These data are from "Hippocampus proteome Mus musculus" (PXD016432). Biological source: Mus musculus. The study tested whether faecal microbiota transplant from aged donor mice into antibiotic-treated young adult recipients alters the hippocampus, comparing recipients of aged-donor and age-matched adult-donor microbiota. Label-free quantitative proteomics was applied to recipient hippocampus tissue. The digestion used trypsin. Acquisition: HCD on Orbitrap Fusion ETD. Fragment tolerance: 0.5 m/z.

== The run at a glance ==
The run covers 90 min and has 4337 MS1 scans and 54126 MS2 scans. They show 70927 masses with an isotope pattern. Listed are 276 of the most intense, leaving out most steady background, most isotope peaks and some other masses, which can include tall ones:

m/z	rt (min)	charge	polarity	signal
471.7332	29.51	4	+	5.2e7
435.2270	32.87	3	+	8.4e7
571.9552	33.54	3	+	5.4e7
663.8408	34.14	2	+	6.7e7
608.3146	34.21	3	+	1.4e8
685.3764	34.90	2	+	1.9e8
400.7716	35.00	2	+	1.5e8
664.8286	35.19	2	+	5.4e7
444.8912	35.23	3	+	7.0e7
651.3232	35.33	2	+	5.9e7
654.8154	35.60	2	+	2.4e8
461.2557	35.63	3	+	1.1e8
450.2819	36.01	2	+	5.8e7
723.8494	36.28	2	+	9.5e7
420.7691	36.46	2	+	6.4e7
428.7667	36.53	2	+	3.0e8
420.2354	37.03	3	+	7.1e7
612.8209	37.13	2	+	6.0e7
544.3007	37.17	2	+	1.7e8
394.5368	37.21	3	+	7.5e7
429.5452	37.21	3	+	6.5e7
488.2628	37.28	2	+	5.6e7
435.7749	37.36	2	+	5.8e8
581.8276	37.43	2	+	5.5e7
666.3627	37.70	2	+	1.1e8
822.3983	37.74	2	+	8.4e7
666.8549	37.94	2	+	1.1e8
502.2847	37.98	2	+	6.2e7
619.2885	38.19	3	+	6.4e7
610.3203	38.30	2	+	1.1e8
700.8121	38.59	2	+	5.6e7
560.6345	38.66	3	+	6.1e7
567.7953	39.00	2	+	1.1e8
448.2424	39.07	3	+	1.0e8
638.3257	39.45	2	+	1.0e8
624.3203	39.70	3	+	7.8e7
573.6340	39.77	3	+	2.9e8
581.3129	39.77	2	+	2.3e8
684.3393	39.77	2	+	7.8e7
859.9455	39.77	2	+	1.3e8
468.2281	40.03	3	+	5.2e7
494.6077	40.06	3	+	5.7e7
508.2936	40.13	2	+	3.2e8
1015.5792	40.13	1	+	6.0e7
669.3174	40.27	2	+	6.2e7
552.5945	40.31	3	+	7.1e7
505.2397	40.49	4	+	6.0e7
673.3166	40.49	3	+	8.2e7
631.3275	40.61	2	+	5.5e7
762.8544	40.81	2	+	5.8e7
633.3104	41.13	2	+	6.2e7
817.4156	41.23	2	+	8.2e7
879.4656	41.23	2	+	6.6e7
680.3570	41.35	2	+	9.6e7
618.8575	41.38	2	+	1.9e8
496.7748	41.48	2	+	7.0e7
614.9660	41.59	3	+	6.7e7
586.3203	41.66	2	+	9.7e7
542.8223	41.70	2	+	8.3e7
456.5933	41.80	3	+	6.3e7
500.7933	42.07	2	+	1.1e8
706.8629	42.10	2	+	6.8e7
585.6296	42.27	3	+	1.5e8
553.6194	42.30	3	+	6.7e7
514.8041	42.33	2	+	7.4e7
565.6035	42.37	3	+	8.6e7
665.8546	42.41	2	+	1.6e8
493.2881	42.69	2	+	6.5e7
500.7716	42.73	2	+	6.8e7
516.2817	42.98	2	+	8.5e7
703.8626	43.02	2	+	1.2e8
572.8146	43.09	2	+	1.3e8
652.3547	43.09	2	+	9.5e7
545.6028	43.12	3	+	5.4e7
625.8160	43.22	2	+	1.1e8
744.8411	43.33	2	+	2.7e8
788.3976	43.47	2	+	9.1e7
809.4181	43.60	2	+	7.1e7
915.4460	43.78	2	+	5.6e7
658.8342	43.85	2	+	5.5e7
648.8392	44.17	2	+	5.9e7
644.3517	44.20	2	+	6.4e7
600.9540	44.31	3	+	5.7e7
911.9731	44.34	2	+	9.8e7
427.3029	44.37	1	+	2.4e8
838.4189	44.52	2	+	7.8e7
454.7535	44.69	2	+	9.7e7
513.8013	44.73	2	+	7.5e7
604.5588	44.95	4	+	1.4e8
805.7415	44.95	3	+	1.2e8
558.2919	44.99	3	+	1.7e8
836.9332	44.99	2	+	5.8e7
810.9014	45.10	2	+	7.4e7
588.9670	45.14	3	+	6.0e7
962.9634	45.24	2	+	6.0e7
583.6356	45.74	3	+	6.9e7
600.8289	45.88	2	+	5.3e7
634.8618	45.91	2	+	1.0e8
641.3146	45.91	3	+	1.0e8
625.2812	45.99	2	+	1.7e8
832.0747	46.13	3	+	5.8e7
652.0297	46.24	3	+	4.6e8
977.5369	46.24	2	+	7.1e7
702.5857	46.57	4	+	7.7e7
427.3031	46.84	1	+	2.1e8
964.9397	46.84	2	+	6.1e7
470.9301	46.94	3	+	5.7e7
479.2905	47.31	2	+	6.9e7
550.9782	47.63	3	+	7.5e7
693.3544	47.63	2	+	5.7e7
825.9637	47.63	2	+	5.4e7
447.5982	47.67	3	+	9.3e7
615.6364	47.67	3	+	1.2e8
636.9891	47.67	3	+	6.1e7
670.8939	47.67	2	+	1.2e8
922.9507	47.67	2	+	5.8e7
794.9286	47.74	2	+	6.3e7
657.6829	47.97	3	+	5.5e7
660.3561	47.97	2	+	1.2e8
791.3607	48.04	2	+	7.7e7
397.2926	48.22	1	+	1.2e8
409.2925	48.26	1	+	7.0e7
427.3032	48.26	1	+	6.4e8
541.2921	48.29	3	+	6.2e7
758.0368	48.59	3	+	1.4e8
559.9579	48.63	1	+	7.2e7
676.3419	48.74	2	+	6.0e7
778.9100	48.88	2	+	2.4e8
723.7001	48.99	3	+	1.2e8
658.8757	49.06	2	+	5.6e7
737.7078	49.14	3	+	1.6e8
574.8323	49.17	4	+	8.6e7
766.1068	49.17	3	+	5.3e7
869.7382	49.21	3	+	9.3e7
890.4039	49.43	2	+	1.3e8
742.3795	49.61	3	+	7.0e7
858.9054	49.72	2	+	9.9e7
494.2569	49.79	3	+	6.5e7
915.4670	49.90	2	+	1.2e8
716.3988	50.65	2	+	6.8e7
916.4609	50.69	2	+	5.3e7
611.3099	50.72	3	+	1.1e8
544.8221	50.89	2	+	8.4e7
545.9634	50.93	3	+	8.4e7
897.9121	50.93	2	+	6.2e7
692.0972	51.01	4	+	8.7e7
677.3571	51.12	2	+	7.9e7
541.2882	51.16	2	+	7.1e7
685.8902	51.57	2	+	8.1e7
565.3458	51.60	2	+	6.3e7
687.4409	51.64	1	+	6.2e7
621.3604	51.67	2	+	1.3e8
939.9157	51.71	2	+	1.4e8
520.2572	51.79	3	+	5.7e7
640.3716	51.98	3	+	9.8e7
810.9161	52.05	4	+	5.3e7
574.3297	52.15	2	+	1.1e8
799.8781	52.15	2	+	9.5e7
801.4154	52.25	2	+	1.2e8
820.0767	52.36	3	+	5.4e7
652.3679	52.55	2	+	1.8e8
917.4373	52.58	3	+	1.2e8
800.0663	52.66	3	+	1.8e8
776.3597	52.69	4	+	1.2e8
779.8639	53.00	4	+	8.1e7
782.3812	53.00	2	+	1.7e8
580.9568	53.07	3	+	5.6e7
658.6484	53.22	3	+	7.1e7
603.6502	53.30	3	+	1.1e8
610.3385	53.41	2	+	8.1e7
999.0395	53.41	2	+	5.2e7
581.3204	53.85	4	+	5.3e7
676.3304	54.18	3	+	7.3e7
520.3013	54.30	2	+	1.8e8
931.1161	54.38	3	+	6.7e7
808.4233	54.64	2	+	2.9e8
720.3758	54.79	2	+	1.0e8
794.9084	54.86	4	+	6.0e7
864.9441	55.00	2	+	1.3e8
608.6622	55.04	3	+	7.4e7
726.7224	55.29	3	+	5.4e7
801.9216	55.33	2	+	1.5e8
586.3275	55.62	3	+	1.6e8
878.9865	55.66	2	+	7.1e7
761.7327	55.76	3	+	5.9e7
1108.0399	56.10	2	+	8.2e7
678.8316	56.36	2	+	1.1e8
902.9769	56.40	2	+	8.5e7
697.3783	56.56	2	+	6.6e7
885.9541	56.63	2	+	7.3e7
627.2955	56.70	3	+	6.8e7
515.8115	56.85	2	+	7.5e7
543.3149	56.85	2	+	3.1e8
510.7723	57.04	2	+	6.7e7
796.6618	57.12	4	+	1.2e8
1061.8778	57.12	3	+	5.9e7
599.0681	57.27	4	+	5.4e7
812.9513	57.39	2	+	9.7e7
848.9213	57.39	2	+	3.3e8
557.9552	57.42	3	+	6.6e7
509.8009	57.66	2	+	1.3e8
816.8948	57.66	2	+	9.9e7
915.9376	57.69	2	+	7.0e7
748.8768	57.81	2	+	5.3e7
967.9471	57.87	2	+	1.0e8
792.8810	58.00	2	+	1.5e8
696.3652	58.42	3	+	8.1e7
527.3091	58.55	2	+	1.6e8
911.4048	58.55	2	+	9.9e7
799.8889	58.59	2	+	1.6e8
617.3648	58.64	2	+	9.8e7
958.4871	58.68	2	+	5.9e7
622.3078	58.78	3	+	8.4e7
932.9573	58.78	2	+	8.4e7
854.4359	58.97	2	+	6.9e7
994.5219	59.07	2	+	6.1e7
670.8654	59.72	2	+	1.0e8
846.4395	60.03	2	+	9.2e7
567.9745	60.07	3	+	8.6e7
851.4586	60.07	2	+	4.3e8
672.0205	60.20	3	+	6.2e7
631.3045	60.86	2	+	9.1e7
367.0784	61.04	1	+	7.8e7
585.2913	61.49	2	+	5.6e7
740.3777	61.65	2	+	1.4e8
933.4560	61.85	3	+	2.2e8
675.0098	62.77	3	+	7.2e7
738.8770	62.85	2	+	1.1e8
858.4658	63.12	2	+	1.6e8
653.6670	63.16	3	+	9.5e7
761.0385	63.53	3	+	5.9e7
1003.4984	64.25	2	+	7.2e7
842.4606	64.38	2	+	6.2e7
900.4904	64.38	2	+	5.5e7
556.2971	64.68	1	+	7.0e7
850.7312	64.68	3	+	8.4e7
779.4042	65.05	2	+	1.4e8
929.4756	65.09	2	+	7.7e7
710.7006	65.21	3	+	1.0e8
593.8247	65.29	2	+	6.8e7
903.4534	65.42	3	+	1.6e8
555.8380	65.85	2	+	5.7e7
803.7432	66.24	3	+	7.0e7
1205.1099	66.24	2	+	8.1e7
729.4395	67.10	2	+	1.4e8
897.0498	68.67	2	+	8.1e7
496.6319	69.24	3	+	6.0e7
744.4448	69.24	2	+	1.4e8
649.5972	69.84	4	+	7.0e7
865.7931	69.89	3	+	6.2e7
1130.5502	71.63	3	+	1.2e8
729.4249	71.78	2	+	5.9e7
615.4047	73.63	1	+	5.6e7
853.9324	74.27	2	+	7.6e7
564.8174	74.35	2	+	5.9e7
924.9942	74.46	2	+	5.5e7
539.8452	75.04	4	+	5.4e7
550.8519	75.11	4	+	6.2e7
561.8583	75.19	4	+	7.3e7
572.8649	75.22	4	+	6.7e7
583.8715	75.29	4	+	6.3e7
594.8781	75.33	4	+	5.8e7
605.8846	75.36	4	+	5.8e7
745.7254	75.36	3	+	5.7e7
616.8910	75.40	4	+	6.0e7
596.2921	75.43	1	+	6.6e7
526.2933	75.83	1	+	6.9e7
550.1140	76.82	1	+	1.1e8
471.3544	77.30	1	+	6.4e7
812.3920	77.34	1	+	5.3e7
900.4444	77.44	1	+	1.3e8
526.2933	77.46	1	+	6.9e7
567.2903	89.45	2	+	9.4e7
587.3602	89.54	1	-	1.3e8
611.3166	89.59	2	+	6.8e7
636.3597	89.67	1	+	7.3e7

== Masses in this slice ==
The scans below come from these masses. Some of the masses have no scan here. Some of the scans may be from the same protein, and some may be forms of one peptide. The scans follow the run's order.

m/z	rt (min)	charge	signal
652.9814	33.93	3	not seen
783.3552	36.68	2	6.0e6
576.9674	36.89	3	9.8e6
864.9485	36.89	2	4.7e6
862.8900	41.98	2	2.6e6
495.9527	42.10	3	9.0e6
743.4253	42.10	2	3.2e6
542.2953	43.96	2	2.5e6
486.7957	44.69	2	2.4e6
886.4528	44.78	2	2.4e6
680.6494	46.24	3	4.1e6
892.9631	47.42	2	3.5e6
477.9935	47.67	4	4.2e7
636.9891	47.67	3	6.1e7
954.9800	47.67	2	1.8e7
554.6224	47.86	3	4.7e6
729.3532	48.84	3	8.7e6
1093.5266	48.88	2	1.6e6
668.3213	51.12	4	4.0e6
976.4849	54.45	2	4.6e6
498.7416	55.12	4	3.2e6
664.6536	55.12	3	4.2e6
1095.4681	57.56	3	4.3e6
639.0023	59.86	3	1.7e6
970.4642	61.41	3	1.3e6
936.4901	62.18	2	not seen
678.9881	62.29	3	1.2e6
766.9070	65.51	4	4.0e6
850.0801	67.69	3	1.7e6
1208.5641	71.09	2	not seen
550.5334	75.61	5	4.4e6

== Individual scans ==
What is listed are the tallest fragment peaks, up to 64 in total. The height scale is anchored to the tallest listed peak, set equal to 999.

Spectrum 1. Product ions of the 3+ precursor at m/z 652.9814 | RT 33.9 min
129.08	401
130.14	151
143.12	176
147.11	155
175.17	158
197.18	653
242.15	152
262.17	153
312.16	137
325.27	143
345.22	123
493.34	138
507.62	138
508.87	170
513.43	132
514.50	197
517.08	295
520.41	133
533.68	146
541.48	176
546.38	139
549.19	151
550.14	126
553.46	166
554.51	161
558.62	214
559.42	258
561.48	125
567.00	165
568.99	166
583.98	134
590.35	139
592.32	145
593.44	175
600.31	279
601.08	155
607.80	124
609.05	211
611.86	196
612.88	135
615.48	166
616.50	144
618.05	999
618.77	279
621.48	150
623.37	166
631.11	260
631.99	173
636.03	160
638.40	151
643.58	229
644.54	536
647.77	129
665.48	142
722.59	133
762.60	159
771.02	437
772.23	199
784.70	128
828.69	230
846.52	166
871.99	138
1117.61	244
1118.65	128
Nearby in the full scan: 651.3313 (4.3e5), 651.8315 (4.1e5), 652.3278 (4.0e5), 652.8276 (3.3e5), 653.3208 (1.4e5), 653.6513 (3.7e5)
Marked peaks: nothing assigned
Best match: no peptide assigned

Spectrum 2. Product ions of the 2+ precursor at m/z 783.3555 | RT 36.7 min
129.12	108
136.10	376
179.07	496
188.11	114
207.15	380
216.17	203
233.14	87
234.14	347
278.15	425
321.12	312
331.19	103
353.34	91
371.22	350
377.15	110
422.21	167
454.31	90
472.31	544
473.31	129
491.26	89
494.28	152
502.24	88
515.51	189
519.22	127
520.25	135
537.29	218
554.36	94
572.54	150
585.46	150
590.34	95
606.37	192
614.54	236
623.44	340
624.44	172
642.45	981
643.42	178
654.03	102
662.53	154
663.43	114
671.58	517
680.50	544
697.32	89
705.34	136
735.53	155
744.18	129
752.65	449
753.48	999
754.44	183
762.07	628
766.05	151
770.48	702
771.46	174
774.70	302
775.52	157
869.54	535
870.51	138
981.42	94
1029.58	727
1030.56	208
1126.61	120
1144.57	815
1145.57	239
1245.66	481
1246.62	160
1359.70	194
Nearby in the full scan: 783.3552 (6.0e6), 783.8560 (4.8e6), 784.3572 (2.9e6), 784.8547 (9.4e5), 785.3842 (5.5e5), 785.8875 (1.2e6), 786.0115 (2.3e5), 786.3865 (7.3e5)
Marked peaks: 234.14 is y2, 371.22 is y3, 472.31 is y4, 585.46 is y5, 642.45 is y6, 770.48 is y7, 869.54 is y8, 1029.58 is y9, 515.51 is y9++, 1144.57 is y10, 1245.66 is y11, 623.44 is y11++, 1359.70 is y12, 680.50 is y12++, 207.15 is b1, 321.12 is b2, 422.21 is b3, 537.29 is b4, 697.32 is b5, 981.42 is b8, 129.12 is y1-H2O, 216.17 is y2-H2O, 353.34 is y3-H2O, 454.31 is y4-H2O, 753.48 is y7-NH3, 1126.61 is y10-H2O, 614.54 is y11-H2O++, 519.22 is b4-H2O, 520.25 is b4-NH3, 179.07 is a1, 774.70 is parent-H2O++, 136.10 is Imm-Y, 473.31 is y4 isotope, 643.42 is y6 isotope, 754.44 is y7-NH3 isotope, 771.46 is y7 isotope, 870.51 is y8 isotope, 1030.56 is y9 isotope, 1145.57 is y10 isotope, 1246.62 is y11 isotope
Best match: (+43.01)-YNTDC(+57.02)VQGLTHSK
Match probability: 0.90

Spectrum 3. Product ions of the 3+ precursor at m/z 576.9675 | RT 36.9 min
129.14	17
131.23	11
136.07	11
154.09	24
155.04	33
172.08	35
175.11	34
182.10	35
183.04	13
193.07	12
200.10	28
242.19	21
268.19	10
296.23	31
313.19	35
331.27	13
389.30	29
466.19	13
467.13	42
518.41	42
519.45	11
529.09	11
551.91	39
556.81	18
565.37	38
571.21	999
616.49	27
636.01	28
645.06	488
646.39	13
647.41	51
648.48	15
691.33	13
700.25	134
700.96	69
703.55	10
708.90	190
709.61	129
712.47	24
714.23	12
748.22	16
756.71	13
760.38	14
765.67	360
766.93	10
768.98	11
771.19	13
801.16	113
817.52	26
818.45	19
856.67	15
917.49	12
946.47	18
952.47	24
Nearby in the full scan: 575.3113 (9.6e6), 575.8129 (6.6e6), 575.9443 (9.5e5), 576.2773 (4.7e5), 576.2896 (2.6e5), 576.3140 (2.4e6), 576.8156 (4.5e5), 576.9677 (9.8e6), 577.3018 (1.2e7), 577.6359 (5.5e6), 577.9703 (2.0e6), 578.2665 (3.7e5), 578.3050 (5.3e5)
Marked peaks: 175.11 is y1, 389.30 is y3, 518.41 is y4, 647.41 is y5, 817.52 is y7, 551.91 is y9++, 616.49 is y10++, 645.06 is y11++, 708.90 is y12++, 765.67 is y13++, 801.16 is y14++, 200.10 is b2, 313.19 is b3, 636.01 is y11-H2O++, 182.10 is b2-H2O, 296.23 is b3-NH3, 952.47 is b9-NH3, 712.47 is b13-H2O++, 172.08 is a2, 700.25 is y12-H2O++ or y12-NH3++, 571.21 is parent-H2O+++, 519.45 is y4 isotope, 648.48 is y5 isotope
Best match: QALQGEREGLEETLR
Match probability: 0.99

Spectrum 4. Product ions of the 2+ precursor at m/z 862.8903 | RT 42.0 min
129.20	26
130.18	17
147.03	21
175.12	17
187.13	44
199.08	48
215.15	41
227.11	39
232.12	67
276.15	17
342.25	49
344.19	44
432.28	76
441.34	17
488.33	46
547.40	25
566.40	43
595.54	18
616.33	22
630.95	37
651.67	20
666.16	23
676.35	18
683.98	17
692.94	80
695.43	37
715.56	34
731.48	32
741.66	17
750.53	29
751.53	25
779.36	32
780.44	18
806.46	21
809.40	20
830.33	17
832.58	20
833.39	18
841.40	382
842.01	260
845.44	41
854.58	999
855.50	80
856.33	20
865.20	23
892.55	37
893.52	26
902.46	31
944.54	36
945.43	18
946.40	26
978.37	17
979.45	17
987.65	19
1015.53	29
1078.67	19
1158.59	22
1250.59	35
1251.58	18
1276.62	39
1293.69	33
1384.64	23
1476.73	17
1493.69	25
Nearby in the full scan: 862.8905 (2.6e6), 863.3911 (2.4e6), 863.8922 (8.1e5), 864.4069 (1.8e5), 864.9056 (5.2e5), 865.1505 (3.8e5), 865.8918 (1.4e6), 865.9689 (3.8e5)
Marked peaks: 175.12 is y1, 232.12 is y2, 432.28 is y4, 547.40 is y5, 676.35 is y6, 630.95 is y11++, 695.43 is y12++, 692.94 is b5, 806.46 is b6, 1293.69 is b10, 1493.69 is b12, 215.15 is y2-NH3, 344.19 is y3-NH3, 902.46 is y8-NH3, 1015.53 is y9-NH3, 1276.62 is b10-NH3
Best match: (+43.01)-YEEEVLSREDAEGR
Match probability: 0.85

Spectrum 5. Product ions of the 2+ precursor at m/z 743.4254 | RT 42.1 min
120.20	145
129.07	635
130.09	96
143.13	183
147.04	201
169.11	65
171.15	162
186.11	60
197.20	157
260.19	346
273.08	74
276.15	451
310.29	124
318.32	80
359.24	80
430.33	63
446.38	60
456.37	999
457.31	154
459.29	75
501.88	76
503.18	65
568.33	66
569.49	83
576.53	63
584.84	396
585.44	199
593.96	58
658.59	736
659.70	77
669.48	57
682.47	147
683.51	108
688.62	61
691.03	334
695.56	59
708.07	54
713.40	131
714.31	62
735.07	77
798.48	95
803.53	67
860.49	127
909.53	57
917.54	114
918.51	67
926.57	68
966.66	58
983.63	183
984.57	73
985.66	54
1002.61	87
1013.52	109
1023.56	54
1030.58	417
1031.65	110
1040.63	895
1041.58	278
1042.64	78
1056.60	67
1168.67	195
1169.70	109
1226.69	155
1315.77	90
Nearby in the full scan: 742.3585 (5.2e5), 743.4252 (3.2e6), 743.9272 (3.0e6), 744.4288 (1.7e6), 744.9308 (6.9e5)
Marked peaks: 147.04 is y1, 260.19 is y2, 359.24 is y3, 456.37 is y4, 569.49 is y5, 683.51 is y6, 798.48 is y7, 926.57 is y8, 983.63 is y9, 1040.63 is y10, 1168.67 is y11, 584.84 is y11++, 1315.77 is y12, 658.59 is y12++, 708.07 is y13++, 171.15 is b2, 318.32 is b3, 446.38 is b4, 803.53 is b8, 917.54 is b9, 459.29 is b9++, 1030.58 is b10, 1226.69 is b12, 129.07 is y1-H2O, 909.53 is y8-NH3, 966.66 is y9-NH3, 1023.56 is y10-NH3, 1013.52 is b10-NH3, 143.13 is a2, 1002.61 is a10, 120.20 is Imm-F, 457.31 is y4 isotope, 918.51 is b9 isotope, 984.57 is y9 isotope, 1031.65 is b10 isotope, 1041.58 is y10 isotope, 1169.70 is y11 isotope
Best match: AVFKGGQDNIPVLK
Match probability: 0.99

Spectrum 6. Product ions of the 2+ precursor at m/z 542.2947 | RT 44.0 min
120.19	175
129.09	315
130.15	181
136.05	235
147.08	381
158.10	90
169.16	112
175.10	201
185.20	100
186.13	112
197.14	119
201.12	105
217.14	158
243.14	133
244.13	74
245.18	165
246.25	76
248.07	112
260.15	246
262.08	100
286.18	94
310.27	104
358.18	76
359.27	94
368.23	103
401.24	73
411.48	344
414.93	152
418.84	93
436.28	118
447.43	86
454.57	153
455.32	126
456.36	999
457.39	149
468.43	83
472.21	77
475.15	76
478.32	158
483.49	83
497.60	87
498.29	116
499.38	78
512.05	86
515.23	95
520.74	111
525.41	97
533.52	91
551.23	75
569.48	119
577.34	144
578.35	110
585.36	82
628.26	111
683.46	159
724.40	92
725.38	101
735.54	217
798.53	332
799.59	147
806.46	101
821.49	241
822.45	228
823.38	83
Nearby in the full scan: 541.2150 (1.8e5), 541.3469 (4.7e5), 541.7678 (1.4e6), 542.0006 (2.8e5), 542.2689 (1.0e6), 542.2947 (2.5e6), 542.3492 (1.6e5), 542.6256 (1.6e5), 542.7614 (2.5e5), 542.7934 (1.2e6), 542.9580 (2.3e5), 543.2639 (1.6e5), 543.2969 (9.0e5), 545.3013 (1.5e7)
Compared with scan 5, this peptide measures about 402.26 Da lighter. The peaks in common include that scan's y1, y2, y3, y4, y5, y6 and y7. Shifted by that mass: scan 5's b8 to 401.24 (b4 here), b9 to 515.23 (b5 here), b10 to 628.26 (b6 here).
Marked peaks: 147.08 is y1, 260.15 is y2, 359.27 is y3, 456.36 is y4, 569.48 is y5, 683.46 is y6, 798.53 is y7, 158.10 is b2, 286.18 is b3, 401.24 is b4, 515.23 is b5, 628.26 is b6, 725.38 is b7, 129.09 is y1-H2O, 806.46 is b8-H2O, 533.52 is parent-H2O++, 457.39 is y4 isotope, 799.59 is y7 isotope
Best match: (+43.01)-GGQDNIPVLK
Match probability: 0.85

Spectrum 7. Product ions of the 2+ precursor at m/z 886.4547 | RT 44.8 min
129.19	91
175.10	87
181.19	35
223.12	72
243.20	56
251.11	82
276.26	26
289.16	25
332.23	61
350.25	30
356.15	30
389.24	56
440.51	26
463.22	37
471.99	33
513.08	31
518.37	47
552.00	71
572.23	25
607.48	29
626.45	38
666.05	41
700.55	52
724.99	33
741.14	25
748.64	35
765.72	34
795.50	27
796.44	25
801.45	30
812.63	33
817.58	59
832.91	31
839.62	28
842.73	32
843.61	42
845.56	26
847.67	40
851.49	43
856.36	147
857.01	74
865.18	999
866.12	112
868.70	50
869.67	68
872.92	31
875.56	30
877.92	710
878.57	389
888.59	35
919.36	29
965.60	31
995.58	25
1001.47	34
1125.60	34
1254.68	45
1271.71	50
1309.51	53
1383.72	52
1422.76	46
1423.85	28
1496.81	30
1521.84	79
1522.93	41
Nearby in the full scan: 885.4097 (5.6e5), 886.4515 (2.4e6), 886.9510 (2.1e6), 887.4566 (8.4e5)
Against scan 3, this peptide measures about 43.01 Da heavier. Recurring here: that scan's y1, y3, y4, y7 and y9++. Moved by the same mass: scan 3's b2 to 243.20, b3 to 356.15.
Marked peaks: 175.10 is y1, 389.24 is y3, 518.37 is y4, 817.58 is y7, 552.00 is y9++, 243.20 is b2, 356.15 is b3, 1125.60 is b10, 1254.68 is b11, 1383.72 is b12, 1271.71 is y11-NH3, 995.58 is b9-NH3, 877.92 is parent-H2O++
Best match: (+43.01)-QALQGEREGLEETLR
Match probability: 0.80

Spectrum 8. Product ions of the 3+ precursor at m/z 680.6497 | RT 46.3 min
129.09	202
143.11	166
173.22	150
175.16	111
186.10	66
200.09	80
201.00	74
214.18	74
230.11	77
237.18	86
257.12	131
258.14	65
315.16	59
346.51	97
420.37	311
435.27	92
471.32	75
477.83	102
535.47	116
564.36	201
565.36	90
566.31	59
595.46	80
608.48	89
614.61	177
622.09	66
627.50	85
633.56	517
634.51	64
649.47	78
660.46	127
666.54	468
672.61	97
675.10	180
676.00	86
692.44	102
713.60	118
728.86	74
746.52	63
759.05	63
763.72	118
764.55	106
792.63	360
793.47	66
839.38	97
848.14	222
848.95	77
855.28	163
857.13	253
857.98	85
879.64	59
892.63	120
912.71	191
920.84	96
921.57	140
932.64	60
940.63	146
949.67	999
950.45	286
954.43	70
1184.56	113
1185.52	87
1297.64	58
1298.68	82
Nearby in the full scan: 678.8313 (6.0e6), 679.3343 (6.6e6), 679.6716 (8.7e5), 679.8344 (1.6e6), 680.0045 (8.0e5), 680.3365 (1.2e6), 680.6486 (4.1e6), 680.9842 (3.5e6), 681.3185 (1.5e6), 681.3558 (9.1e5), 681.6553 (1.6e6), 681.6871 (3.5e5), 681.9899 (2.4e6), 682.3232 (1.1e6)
Marked peaks: 175.16 is y1, 435.27 is y3, 564.36 is y4, 692.44 is y5, 839.38 is y6, 954.43 is y7, 1184.56 is y9, 1297.64 is y10, 649.47 is y10++, 713.60 is y11++, 763.72 is y12++, 792.63 is y13++, 857.13 is y14++, 892.63 is y15++, 595.46 is y15+++, 920.84 is y16++, 614.61 is y16+++, 949.67 is y17++, 633.56 is y17+++, 143.11 is b1, 200.09 is b2, 257.12 is b3, 848.14 is y14-H2O++, 940.63 is y17-H2O++, 565.36 is y4 isotope, 1185.52 is y9 isotope
Best match: (+43.01)-VGGAEGTKLDDDFKEMER
Match probability: 0.85

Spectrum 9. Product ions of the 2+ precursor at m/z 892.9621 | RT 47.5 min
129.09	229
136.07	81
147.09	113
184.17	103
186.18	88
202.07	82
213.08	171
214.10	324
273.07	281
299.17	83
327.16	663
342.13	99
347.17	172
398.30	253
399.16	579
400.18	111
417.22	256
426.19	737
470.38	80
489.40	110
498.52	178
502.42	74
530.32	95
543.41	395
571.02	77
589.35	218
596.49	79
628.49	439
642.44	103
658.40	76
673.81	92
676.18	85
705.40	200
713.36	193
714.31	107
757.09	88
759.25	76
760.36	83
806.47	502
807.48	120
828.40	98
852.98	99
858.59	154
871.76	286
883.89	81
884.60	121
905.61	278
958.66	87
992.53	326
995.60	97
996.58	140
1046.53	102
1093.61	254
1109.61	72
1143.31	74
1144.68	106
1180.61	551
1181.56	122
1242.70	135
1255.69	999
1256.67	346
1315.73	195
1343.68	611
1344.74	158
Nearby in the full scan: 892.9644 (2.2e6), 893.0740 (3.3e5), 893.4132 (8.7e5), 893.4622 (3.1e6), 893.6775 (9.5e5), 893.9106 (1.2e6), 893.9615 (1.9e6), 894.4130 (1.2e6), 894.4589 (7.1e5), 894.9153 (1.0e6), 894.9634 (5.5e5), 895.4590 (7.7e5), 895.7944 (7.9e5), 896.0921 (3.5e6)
Marked peaks: 147.09 is y1, 347.17 is y3, 543.41 is y5, 642.44 is y6, 858.59 is y8, 995.60 is y9, 498.52 is y9++, 1255.69 is y11, 628.49 is y11++, 713.36 is y13++, 757.09 is y14++, 202.07 is b2, 273.07 is b3, 417.22 is b5, 530.32 is b6, 1242.70 is b12, 129.09 is y1-H2O, 489.40 is y9-H2O++, 571.02 is y10-H2O++, 184.17 is b2-H2O, 342.13 is b4-H2O, 399.16 is b5-H2O, 502.42 is a6, 883.89 is parent-H2O++, 136.07 is Imm-Y, 400.18 is b5-H2O isotope, 1256.67 is y11 isotope
Best match: (+43.01)-SAASGIPYHSEVPVSLK
Match probability: 0.85

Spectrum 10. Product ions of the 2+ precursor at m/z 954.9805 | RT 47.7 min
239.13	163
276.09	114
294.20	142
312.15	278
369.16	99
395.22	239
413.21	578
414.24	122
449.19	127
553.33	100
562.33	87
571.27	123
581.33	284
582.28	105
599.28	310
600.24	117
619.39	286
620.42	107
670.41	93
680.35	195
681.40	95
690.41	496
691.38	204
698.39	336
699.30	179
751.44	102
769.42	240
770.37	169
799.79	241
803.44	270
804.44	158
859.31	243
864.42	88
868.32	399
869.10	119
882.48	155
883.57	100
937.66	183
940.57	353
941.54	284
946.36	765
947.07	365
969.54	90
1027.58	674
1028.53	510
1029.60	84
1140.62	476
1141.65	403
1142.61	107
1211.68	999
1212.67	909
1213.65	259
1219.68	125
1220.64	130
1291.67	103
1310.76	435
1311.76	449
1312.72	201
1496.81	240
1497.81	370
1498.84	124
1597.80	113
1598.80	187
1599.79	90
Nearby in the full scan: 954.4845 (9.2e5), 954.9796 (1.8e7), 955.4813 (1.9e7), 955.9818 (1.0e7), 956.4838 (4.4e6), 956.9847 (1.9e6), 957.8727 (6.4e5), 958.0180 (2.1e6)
Marked peaks: 449.19 is y3, 562.33 is y4, 619.39 is y5, 690.41 is y6, 803.44 is y7, 940.57 is y8, 1027.58 is y9, 1140.62 is y10, 1211.68 is y11, 1310.76 is y12, 1496.81 is y13, 1597.80 is y14, 312.15 is b3, 413.21 is b4, 599.28 is b5, 698.39 is b6, 769.42 is b7, 882.48 is b8, 969.54 is b9, 1219.68 is b11, 294.20 is b3-H2O, 395.22 is b4-H2O, 581.33 is b5-H2O, 680.35 is b6-H2O, 751.44 is b7-H2O, 864.42 is b8-H2O, 571.27 is a5, 670.41 is a6, 868.32 is y15++ or b16++, 946.36 is parent-H2O++, 414.24 is b4 isotope, 582.28 is b5-H2O isotope, 600.24 is b5 isotope, 620.42 is y5 isotope, 681.40 is b6-H2O isotope, 691.38 is y6 isotope, 699.30 is b6 isotope, 804.44 is y7 isotope, 883.57 is b8 isotope, 1028.53 is y9 isotope, 1141.65 is y10 isotope, 1212.67 is y11 isotope, 1311.76 is y12 isotope
Best match: SSHTWVALSHIAGLC(+57.02)NR
Match probability: 0.99

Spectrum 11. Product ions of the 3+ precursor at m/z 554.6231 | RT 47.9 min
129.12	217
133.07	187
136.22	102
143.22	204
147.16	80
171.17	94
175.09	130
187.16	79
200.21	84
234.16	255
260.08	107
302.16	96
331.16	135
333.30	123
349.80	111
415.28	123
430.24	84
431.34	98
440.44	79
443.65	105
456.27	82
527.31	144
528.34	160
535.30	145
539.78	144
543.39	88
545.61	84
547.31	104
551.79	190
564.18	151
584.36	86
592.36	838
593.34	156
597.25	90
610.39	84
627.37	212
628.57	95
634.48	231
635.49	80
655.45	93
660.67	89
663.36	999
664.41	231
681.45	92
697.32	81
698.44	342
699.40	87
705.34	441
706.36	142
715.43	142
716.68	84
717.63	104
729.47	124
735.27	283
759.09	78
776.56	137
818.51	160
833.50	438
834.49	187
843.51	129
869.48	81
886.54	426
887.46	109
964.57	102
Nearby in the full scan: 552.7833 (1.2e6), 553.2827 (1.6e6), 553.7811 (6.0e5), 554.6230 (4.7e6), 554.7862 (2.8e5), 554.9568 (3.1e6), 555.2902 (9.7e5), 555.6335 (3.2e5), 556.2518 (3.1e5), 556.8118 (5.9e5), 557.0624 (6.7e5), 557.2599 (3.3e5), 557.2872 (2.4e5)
Marked peaks: nothing assigned
Best match: no reliable match

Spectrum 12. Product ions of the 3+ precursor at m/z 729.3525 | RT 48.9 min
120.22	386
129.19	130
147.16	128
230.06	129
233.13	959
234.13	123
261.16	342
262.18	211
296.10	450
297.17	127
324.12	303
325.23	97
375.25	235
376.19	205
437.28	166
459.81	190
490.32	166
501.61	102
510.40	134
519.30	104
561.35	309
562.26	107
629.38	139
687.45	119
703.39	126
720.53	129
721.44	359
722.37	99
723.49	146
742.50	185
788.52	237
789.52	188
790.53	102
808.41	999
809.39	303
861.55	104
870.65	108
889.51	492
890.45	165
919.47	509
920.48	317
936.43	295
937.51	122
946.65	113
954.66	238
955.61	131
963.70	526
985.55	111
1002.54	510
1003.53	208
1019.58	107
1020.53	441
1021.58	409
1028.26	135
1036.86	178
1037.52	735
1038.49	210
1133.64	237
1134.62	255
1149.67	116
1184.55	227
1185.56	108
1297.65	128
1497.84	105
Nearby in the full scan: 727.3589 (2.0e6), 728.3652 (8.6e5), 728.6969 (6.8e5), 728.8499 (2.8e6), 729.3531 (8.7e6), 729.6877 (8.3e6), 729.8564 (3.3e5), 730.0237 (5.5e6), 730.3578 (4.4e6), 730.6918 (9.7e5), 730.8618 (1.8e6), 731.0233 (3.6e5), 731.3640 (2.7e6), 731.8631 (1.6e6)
Marked peaks: 147.16 is y1, 262.18 is y2, 375.25 is y3, 490.32 is y4, 721.44 is y6, 808.41 is y7, 936.43 is y8, 1037.52 is y9, 519.30 is y9++, 1184.55 is y10, 1297.65 is y11, 1497.84 is y13, 870.65 is y15++, 963.70 is y17++, 1036.86 is y18++, 261.16 is b2, 889.51 is b8, 1002.54 is b9, 1149.67 is b10, 1020.53 is b18++, 129.19 is y1-H2O, 703.39 is y6-H2O, 919.47 is y8-NH3, 510.40 is y9-H2O++, 742.50 is b7-H2O, 985.55 is b9-NH3, 233.13 is a2, 561.35 is y5 or b5, 861.55 is y15-H2O++ or a8, 723.49 is parent-H2O+++, 120.22 is Imm-F, 722.37 is y6 isotope, 809.39 is y7 isotope, 890.45 is b8 isotope, 920.48 is y8-NH3 isotope, 937.51 is y8 isotope, 1003.53 is b9 isotope, 1038.49 is y9 isotope, 1185.56 is y10 isotope
Best match: LFDANKAELFTQSC(+57.02)ADLDK
Match probability: 0.99

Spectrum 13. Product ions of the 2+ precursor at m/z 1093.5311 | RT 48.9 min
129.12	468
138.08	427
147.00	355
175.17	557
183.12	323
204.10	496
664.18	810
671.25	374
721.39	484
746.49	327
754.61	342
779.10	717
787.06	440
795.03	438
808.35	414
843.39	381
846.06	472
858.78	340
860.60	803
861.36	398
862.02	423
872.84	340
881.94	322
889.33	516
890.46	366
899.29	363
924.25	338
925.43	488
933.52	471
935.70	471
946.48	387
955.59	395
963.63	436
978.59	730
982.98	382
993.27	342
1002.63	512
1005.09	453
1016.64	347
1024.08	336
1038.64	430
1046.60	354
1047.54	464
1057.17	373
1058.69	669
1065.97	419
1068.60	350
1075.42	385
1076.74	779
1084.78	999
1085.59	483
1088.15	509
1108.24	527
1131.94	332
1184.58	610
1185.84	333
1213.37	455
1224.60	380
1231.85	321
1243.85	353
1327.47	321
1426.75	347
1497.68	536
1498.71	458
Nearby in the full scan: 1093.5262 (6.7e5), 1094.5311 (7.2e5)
The same neutral mass as scan 12, at another charge and at about the same time. Recurring here: scan 12's b8, b9, y1, y6, y7, y10, y13 and y17++.
Marked peaks: 147.00 is y1, 721.39 is y6, 808.35 is y7, 1184.58 is y10, 1426.75 is y12, 1497.68 is y13, 963.63 is y17++, 889.33 is b8, 1002.63 is b9, 129.12 is y1-H2O, 1084.78 is parent-H2O++, 890.46 is b8 isotope, 1498.71 is y13 isotope
Best match: LFDANKAELFTQSC(+57.02)ADLDK
Match probability: 0.90

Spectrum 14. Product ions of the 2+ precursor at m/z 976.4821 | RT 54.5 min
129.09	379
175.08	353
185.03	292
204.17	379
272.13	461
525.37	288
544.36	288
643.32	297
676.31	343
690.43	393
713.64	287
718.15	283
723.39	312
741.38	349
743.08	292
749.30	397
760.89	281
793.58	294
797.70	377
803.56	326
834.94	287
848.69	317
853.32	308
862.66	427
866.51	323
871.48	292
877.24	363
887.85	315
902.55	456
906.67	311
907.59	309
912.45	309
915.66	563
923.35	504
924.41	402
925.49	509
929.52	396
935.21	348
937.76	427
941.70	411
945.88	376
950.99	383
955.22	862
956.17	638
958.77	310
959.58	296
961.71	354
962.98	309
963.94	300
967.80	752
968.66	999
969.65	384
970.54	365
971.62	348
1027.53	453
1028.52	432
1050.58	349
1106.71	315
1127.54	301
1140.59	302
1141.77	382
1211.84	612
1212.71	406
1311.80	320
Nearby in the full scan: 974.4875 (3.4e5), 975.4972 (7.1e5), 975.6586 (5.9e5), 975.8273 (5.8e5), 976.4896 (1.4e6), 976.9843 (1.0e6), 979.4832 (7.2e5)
Marked peaks: nothing assigned
Best match: no peptide assigned

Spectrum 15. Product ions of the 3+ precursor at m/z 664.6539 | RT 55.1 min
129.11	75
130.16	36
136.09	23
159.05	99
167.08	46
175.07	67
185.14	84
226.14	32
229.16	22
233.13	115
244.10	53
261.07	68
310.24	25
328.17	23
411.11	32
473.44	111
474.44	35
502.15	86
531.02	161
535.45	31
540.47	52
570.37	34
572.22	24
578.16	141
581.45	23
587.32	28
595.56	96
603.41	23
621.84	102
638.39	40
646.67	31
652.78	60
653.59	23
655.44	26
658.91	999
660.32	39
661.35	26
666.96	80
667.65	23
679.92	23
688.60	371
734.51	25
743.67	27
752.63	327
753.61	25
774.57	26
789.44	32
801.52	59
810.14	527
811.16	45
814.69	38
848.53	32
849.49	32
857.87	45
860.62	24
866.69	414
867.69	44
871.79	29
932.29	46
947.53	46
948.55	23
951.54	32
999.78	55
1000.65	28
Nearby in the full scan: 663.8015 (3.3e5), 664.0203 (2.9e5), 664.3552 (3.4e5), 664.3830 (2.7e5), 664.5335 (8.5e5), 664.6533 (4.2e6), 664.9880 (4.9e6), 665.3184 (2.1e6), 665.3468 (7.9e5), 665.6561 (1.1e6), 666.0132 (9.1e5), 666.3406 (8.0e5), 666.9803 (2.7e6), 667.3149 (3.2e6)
Marked peaks: 175.07 is y1, 603.41 is y4, 789.44 is y5, 473.44 is y6++, 531.02 is y7++, 595.56 is y8++, 688.60 is y9++, 752.63 is y10++, 502.15 is y10+++, 810.14 is y11++, 866.69 is y12++, 578.16 is y12+++, 621.84 is y13+++, 261.07 is b2, 233.13 is a2, 658.91 is parent-H2O+++, 159.05 is Imm-W
Best match: EMIDKWEDRWEWLR
Match probability: 0.99

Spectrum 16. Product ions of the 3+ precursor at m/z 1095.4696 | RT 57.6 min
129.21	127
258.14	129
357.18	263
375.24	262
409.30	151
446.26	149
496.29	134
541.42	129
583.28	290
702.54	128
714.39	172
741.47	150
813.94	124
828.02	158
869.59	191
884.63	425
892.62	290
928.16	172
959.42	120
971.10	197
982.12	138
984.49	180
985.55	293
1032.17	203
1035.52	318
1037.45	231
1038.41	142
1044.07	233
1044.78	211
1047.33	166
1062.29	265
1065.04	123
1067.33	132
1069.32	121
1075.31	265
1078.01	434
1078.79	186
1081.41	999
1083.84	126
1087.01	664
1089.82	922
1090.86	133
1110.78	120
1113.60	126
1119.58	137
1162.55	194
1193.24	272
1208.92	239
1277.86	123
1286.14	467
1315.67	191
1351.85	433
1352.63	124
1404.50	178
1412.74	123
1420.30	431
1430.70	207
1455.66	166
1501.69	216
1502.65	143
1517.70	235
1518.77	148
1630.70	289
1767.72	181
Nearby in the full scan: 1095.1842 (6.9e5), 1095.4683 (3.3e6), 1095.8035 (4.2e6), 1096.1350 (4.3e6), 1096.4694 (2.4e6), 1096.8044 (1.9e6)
Marked peaks: 409.30 is y3, 496.29 is y4, 741.47 is y7, 869.59 is y8, 984.49 is y9, 1113.60 is y10, 1315.67 is y12, 1430.70 is y13, 1501.69 is y14, 1630.70 is y15, 1767.72 is y16, 884.63 is y16++, 1062.29 is y19++, 1119.58 is y20++, 1193.24 is y21++, 1286.14 is y22++, 1351.85 is y23++, 1420.30 is y24++, 1455.66 is y25++, 971.10 is y25+++, 1037.45 is y27+++, 375.24 is b3, 446.26 is b4, 583.28 is b5, 714.39 is b6, 1162.55 is b9, 1404.50 is b11, 1517.70 is b12, 828.02 is b13++, 892.62 is b14++, 928.16 is b15++, 985.55 is b16++, 1035.52 is b17++, 1208.92 is b20++, 129.21 is y1-H2O, 258.14 is b2-H2O, 357.18 is b3-H2O, 1089.82 is parent-H2O+++, 1502.65 is y14 isotope, 1518.77 is b12 isotope
Best match: (+43.01)-MTVAHMWFDNQIHEADTTEDQSGTSFDK
Match probability: 0.40

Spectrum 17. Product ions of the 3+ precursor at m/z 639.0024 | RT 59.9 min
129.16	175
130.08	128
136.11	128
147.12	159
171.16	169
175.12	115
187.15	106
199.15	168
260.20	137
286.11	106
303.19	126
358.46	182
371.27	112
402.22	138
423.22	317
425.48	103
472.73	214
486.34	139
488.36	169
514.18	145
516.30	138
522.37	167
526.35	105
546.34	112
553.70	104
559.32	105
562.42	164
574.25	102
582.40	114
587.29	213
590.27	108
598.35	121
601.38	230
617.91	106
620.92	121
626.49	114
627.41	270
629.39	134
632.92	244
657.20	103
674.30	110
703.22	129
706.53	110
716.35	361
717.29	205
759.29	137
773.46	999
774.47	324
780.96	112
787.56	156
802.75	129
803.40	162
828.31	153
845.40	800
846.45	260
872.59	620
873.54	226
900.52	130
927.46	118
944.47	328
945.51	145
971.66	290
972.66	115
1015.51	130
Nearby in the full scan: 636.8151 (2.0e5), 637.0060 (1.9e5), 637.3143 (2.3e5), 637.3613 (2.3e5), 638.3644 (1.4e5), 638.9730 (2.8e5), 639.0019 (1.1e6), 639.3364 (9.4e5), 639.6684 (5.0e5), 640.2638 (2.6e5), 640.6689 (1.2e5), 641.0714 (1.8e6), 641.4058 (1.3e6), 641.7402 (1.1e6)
Marked peaks: 147.12 is y1, 260.20 is y2, 488.36 is y4, 601.38 is y5, 773.46 is y7, 872.59 is y8, 971.66 is y9, 486.34 is y9++, 175.12 is b1, 303.19 is b2, 402.22 is b3, 516.30 is b4, 587.29 is b5, 716.35 is b6, 845.40 is b7, 423.22 is b7++, 944.47 is b8, 472.73 is b8++, 522.37 is b9++, 129.16 is y1-H2O, 371.27 is y3-H2O, 286.11 is b2-NH3, 559.32 is a5, 717.29 is b6 isotope, 774.47 is y7 isotope, 846.45 is b7 isotope, 873.54 is y8 isotope, 945.51 is b8 isotope, 972.66 is y9 isotope
Best match: (+43.01)-MQVNAEEVVVGDLVEIK
Match probability: 0.85

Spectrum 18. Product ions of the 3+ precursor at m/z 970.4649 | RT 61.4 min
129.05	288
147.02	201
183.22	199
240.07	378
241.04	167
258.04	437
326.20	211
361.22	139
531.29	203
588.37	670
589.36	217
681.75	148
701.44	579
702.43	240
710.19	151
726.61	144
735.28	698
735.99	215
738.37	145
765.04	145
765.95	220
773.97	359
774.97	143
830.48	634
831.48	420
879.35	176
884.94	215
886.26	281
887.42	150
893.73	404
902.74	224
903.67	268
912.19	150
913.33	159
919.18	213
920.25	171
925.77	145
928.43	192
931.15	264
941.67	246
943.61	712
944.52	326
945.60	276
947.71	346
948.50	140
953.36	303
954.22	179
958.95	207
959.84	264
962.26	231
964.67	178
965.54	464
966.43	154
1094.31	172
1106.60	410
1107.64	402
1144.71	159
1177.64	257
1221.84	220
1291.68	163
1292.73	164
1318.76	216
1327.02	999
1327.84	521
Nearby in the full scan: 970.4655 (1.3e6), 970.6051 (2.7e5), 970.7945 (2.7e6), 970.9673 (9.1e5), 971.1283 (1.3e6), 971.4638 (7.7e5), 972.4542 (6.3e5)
Marked peaks: 361.22 is y3, 531.29 is y5, 588.37 is y6, 701.44 is y7, 830.48 is y8, 943.61 is y9, 1106.60 is y10, 1177.64 is y11, 1291.68 is y12, 1221.84 is y21++, 1327.02 is y23++, 884.94 is y23+++, 258.04 is b2, 902.74 is b15++, 240.07 is b2-H2O, 964.67 is parent-H2O+++, 589.36 is y6 isotope, 702.43 is y7 isotope, 831.48 is y8 isotope, 944.52 is y9 isotope, 1292.73 is y12 isotope
Best match: EQPLDEEMK(+43.01)EAFQNAYLELGGLGER
Match probability: 0.70

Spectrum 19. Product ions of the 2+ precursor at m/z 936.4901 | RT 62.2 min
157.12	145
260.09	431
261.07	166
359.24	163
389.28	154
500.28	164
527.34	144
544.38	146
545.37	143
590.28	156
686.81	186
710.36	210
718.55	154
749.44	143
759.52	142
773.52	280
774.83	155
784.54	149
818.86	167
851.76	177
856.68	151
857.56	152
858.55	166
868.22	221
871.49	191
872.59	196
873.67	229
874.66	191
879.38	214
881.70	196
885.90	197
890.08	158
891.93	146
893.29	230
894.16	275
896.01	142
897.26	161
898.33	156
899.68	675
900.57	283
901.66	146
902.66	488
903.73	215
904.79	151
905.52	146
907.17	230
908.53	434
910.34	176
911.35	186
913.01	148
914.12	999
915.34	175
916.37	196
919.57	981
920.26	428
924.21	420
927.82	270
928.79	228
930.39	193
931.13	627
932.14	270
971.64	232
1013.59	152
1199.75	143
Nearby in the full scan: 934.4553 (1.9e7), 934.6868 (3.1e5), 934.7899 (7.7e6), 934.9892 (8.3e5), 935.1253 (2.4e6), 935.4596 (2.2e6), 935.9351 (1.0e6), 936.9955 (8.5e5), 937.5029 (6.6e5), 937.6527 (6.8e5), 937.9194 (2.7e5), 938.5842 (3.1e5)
Against scan 17, this peptide measures about 43.02 Da lighter. The peaks in common include scan 17's y7, y8 and y9. Shifted by that mass: that scan's b2 to 260.09, b3 to 359.24, b5 to 544.38.
Marked peaks: 389.28 is y3, 773.52 is y7, 872.59 is y8, 971.64 is y9, 1199.75 is y11, 260.09 is b2, 359.24 is b3, 544.38 is b5, 927.82 is parent-H2O++
Best match: MQVNAEEVVVGDLVEIK
Match probability: 0.90

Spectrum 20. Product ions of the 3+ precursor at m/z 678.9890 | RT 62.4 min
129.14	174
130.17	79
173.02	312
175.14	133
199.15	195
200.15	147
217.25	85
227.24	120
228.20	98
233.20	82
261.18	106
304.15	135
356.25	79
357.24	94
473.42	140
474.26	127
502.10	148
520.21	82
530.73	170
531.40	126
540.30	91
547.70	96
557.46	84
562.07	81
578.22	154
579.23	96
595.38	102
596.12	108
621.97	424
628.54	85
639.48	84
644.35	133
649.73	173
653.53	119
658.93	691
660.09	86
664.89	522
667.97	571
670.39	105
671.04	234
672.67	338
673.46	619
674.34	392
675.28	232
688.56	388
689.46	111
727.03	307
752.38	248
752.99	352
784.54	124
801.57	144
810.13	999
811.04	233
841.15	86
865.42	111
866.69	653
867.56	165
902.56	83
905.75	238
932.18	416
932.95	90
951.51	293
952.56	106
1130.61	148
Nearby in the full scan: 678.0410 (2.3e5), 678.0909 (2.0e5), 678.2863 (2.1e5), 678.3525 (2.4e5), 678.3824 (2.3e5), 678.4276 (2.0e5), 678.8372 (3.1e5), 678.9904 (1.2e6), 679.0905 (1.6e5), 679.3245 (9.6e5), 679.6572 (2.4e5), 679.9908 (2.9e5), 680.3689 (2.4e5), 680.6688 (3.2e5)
Relative to scan 15, the neutral mass is about 43.01 Da heavier. The peaks in common include scan 15's y8++, y9++, y10++, y10+++, y11++, y12++, y12+++ and y13+++. Moved by the same mass: that scan's b2 to 304.15.
Marked peaks: 175.14 is y1, 473.42 is y6++, 530.73 is y7++, 595.38 is y8++, 688.56 is y9++, 752.38 is y10++, 502.10 is y10+++, 810.13 is y11++, 866.69 is y12++, 578.22 is y12+++, 932.18 is y13++, 621.97 is y13+++, 173.02 is b1, 304.15 is b2, 865.42 is b12-H2O++
Best match: (+43.01)-EMIDKWEDRWEWLR
Match probability: 0.85

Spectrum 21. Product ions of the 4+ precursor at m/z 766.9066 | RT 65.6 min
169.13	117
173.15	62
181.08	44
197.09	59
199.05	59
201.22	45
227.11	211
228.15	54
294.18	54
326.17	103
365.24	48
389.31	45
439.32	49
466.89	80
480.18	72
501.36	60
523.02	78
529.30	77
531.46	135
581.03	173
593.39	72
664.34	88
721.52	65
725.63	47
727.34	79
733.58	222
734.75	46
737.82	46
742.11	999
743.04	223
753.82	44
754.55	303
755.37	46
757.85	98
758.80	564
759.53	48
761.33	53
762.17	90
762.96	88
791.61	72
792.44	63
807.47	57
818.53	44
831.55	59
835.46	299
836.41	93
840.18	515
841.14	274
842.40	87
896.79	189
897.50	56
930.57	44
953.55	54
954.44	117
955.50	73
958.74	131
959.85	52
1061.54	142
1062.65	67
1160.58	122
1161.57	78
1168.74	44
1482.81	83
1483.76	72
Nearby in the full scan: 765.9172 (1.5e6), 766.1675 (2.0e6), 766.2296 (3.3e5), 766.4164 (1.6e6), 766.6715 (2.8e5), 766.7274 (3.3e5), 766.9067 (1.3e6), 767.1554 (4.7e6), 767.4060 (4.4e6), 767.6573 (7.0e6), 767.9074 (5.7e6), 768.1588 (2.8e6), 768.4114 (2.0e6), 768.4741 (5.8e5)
Marked peaks: 389.31 is y4, 727.34 is y8, 954.44 is y10, 1482.81 is y15, 742.11 is y15++, 791.61 is y16++, 840.18 is y17++, 896.79 is y18++, 181.08 is b1, 294.18 is b2, 365.24 is b3, 480.18 is b4, 593.39 is b5, 664.34 is b6, 721.52 is b7, 835.46 is b8, 466.89 is b9++, 1061.54 is b10, 531.46 is b10++, 1160.58 is b11, 581.03 is b11++, 733.58 is y15-NH3++ or b14-H2O++, 836.41 is b8 isotope, 955.50 is y10 isotope, 1062.65 is b10 isotope, 1161.57 is b11 isotope
Best match: (+43.01)-HIADLAGNPEVILPVPAFNVINGGSHAGNK
Match probability: 0.75

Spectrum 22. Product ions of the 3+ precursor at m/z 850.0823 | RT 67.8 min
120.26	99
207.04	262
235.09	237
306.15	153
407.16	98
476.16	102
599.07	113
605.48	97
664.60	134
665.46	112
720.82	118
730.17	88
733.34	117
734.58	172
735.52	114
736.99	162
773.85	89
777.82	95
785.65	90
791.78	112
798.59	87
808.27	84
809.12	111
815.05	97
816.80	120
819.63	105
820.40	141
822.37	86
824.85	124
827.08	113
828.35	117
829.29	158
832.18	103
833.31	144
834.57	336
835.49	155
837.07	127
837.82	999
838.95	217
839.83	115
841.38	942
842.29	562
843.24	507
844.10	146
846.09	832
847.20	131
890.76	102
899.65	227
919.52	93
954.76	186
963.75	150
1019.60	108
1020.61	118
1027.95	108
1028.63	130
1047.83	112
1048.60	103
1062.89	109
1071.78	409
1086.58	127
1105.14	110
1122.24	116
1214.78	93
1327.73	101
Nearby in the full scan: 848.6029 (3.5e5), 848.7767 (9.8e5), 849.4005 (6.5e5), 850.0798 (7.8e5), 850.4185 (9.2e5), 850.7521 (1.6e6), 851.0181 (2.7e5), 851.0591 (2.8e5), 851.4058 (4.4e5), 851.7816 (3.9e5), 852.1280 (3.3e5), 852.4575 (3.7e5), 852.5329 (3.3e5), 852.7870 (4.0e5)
Marked peaks: 605.48 is y5, 734.58 is y6, 1086.58 is y9, 1214.78 is y10, 1327.73 is y11, 664.60 is y11++, 720.82 is y12++, 785.65 is y13++, 1027.95 is y17++, 1071.78 is y18++, 1122.24 is y19++, 306.15 is b2, 407.16 is b3, 476.16 is b4-H2O, 733.34 is b6-H2O, 963.75 is y16++ or b16-H2O++, 120.26 is Imm-F
Best match: (+43.01)-DFTSEQIDEILQNHTEIVFAR
Match probability: 0.75

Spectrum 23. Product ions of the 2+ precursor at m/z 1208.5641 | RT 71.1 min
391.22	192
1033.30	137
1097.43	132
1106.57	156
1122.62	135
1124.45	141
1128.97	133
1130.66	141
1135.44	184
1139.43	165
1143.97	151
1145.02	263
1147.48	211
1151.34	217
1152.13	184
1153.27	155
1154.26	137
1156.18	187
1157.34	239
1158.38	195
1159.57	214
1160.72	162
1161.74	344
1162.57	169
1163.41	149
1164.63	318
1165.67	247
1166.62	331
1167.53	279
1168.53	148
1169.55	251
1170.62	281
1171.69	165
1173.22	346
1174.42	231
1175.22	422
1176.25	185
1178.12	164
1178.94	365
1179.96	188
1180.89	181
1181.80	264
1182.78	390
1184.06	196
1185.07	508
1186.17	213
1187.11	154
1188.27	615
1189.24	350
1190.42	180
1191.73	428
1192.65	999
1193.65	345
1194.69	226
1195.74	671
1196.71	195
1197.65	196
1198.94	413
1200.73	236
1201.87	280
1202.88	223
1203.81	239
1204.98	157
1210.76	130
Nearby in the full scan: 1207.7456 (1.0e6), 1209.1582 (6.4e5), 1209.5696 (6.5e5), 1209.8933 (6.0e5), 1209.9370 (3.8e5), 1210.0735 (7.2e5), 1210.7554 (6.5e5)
Marked peaks: nothing assigned
Best match: not identified

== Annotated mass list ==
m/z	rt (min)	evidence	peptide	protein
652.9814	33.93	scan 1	unassigned	-
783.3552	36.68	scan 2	(+43.01)-YNTDC(+57.02)VQGLTHSK	Atp1a3
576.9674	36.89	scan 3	QALQGEREGLEETLR	Nefl
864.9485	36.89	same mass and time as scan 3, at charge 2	QALQGEREGLEETLR	Nefl
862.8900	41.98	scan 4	(+43.01)-YEEEVLSREDAEGR	Nefl
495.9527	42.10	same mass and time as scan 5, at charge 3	AVFKGGQDNIPVLK	Atp1a3
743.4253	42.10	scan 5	AVFKGGQDNIPVLK	Atp1a3
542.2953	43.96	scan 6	(+43.01)-GGQDNIPVLK	Atp1a3
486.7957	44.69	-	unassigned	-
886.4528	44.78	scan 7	(+43.01)-QALQGEREGLEETLR (uncertain)	Nefl, if the peptide is right
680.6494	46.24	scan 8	(+43.01)-VGGAEGTKLDDDFKEMER	Sh3gl2
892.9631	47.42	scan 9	(+43.01)-SAASGIPYHSEVPVSLK	Sptbn1
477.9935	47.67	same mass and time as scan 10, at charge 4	SSHTWVALSHIAGLC(+57.02)NR	Atp1a3
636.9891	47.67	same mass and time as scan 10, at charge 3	SSHTWVALSHIAGLC(+57.02)NR	Atp1a3
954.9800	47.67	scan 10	SSHTWVALSHIAGLC(+57.02)NR	Atp1a3
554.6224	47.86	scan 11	unassigned	-
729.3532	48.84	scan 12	LFDANKAELFTQSC(+57.02)ADLDK	Sptbn1
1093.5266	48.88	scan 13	LFDANKAELFTQSC(+57.02)ADLDK	Sptbn1
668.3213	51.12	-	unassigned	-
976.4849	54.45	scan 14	unassigned	-
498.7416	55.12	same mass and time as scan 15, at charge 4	EMIDKWEDRWEWLR	Sptbn1
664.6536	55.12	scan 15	EMIDKWEDRWEWLR	Sptbn1
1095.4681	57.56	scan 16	(+43.01)-MTVAHMWFDNQIHEADTTEDQSGTSFDK (only a guess)	Atp1a3, if the peptide is right
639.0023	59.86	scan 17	(+43.01)-MQVNAEEVVVGDLVEIK	Atp1a3
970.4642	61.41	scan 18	EQPLDEEMK(+43.01)EAFQNAYLELGGLGER (uncertain)	Atp1a3, if the peptide is right
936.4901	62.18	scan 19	MQVNAEEVVVGDLVEIK	Atp1a3
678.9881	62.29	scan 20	(+43.01)-EMIDKWEDRWEWLR	Sptbn1
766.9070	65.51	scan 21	(+43.01)-HIADLAGNPEVILPVPAFNVINGGSHAGNK (uncertain)	Eno1, if the peptide is right
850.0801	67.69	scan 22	(+43.01)-DFTSEQIDEILQNHTEIVFAR (uncertain)	Atp1a3, if the peptide is right
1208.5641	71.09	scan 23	unassigned	-
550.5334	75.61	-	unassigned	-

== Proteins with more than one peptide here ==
- Scans 2, 5, 6, 10, 17 and 19: 5 peptides of Sodium/potassium-transporting ATPase subunit alpha-3 (Atp1a3, Q6PIC6). These scans cover residues 45-57, 168-184 and 404-434 of its 1013 residues. Scans 16, 18 and 22 may belong here too.
- Scans 3 and 4: 2 peptides of Neurofilament light polypeptide (Nefl, P08551). These scans cover residues 158-172 and 178-191 of its 543 residues. Scan 7 may belong here too.
- Scans 9, 12, 13, 15 and 20: 3 peptides of Spectrin beta chain, non-erythrocytic 1 (Sptbn1, Q62261). These scans cover residues 1376-1394, 2001-2014 and 2241-2257 of its 2363 residues.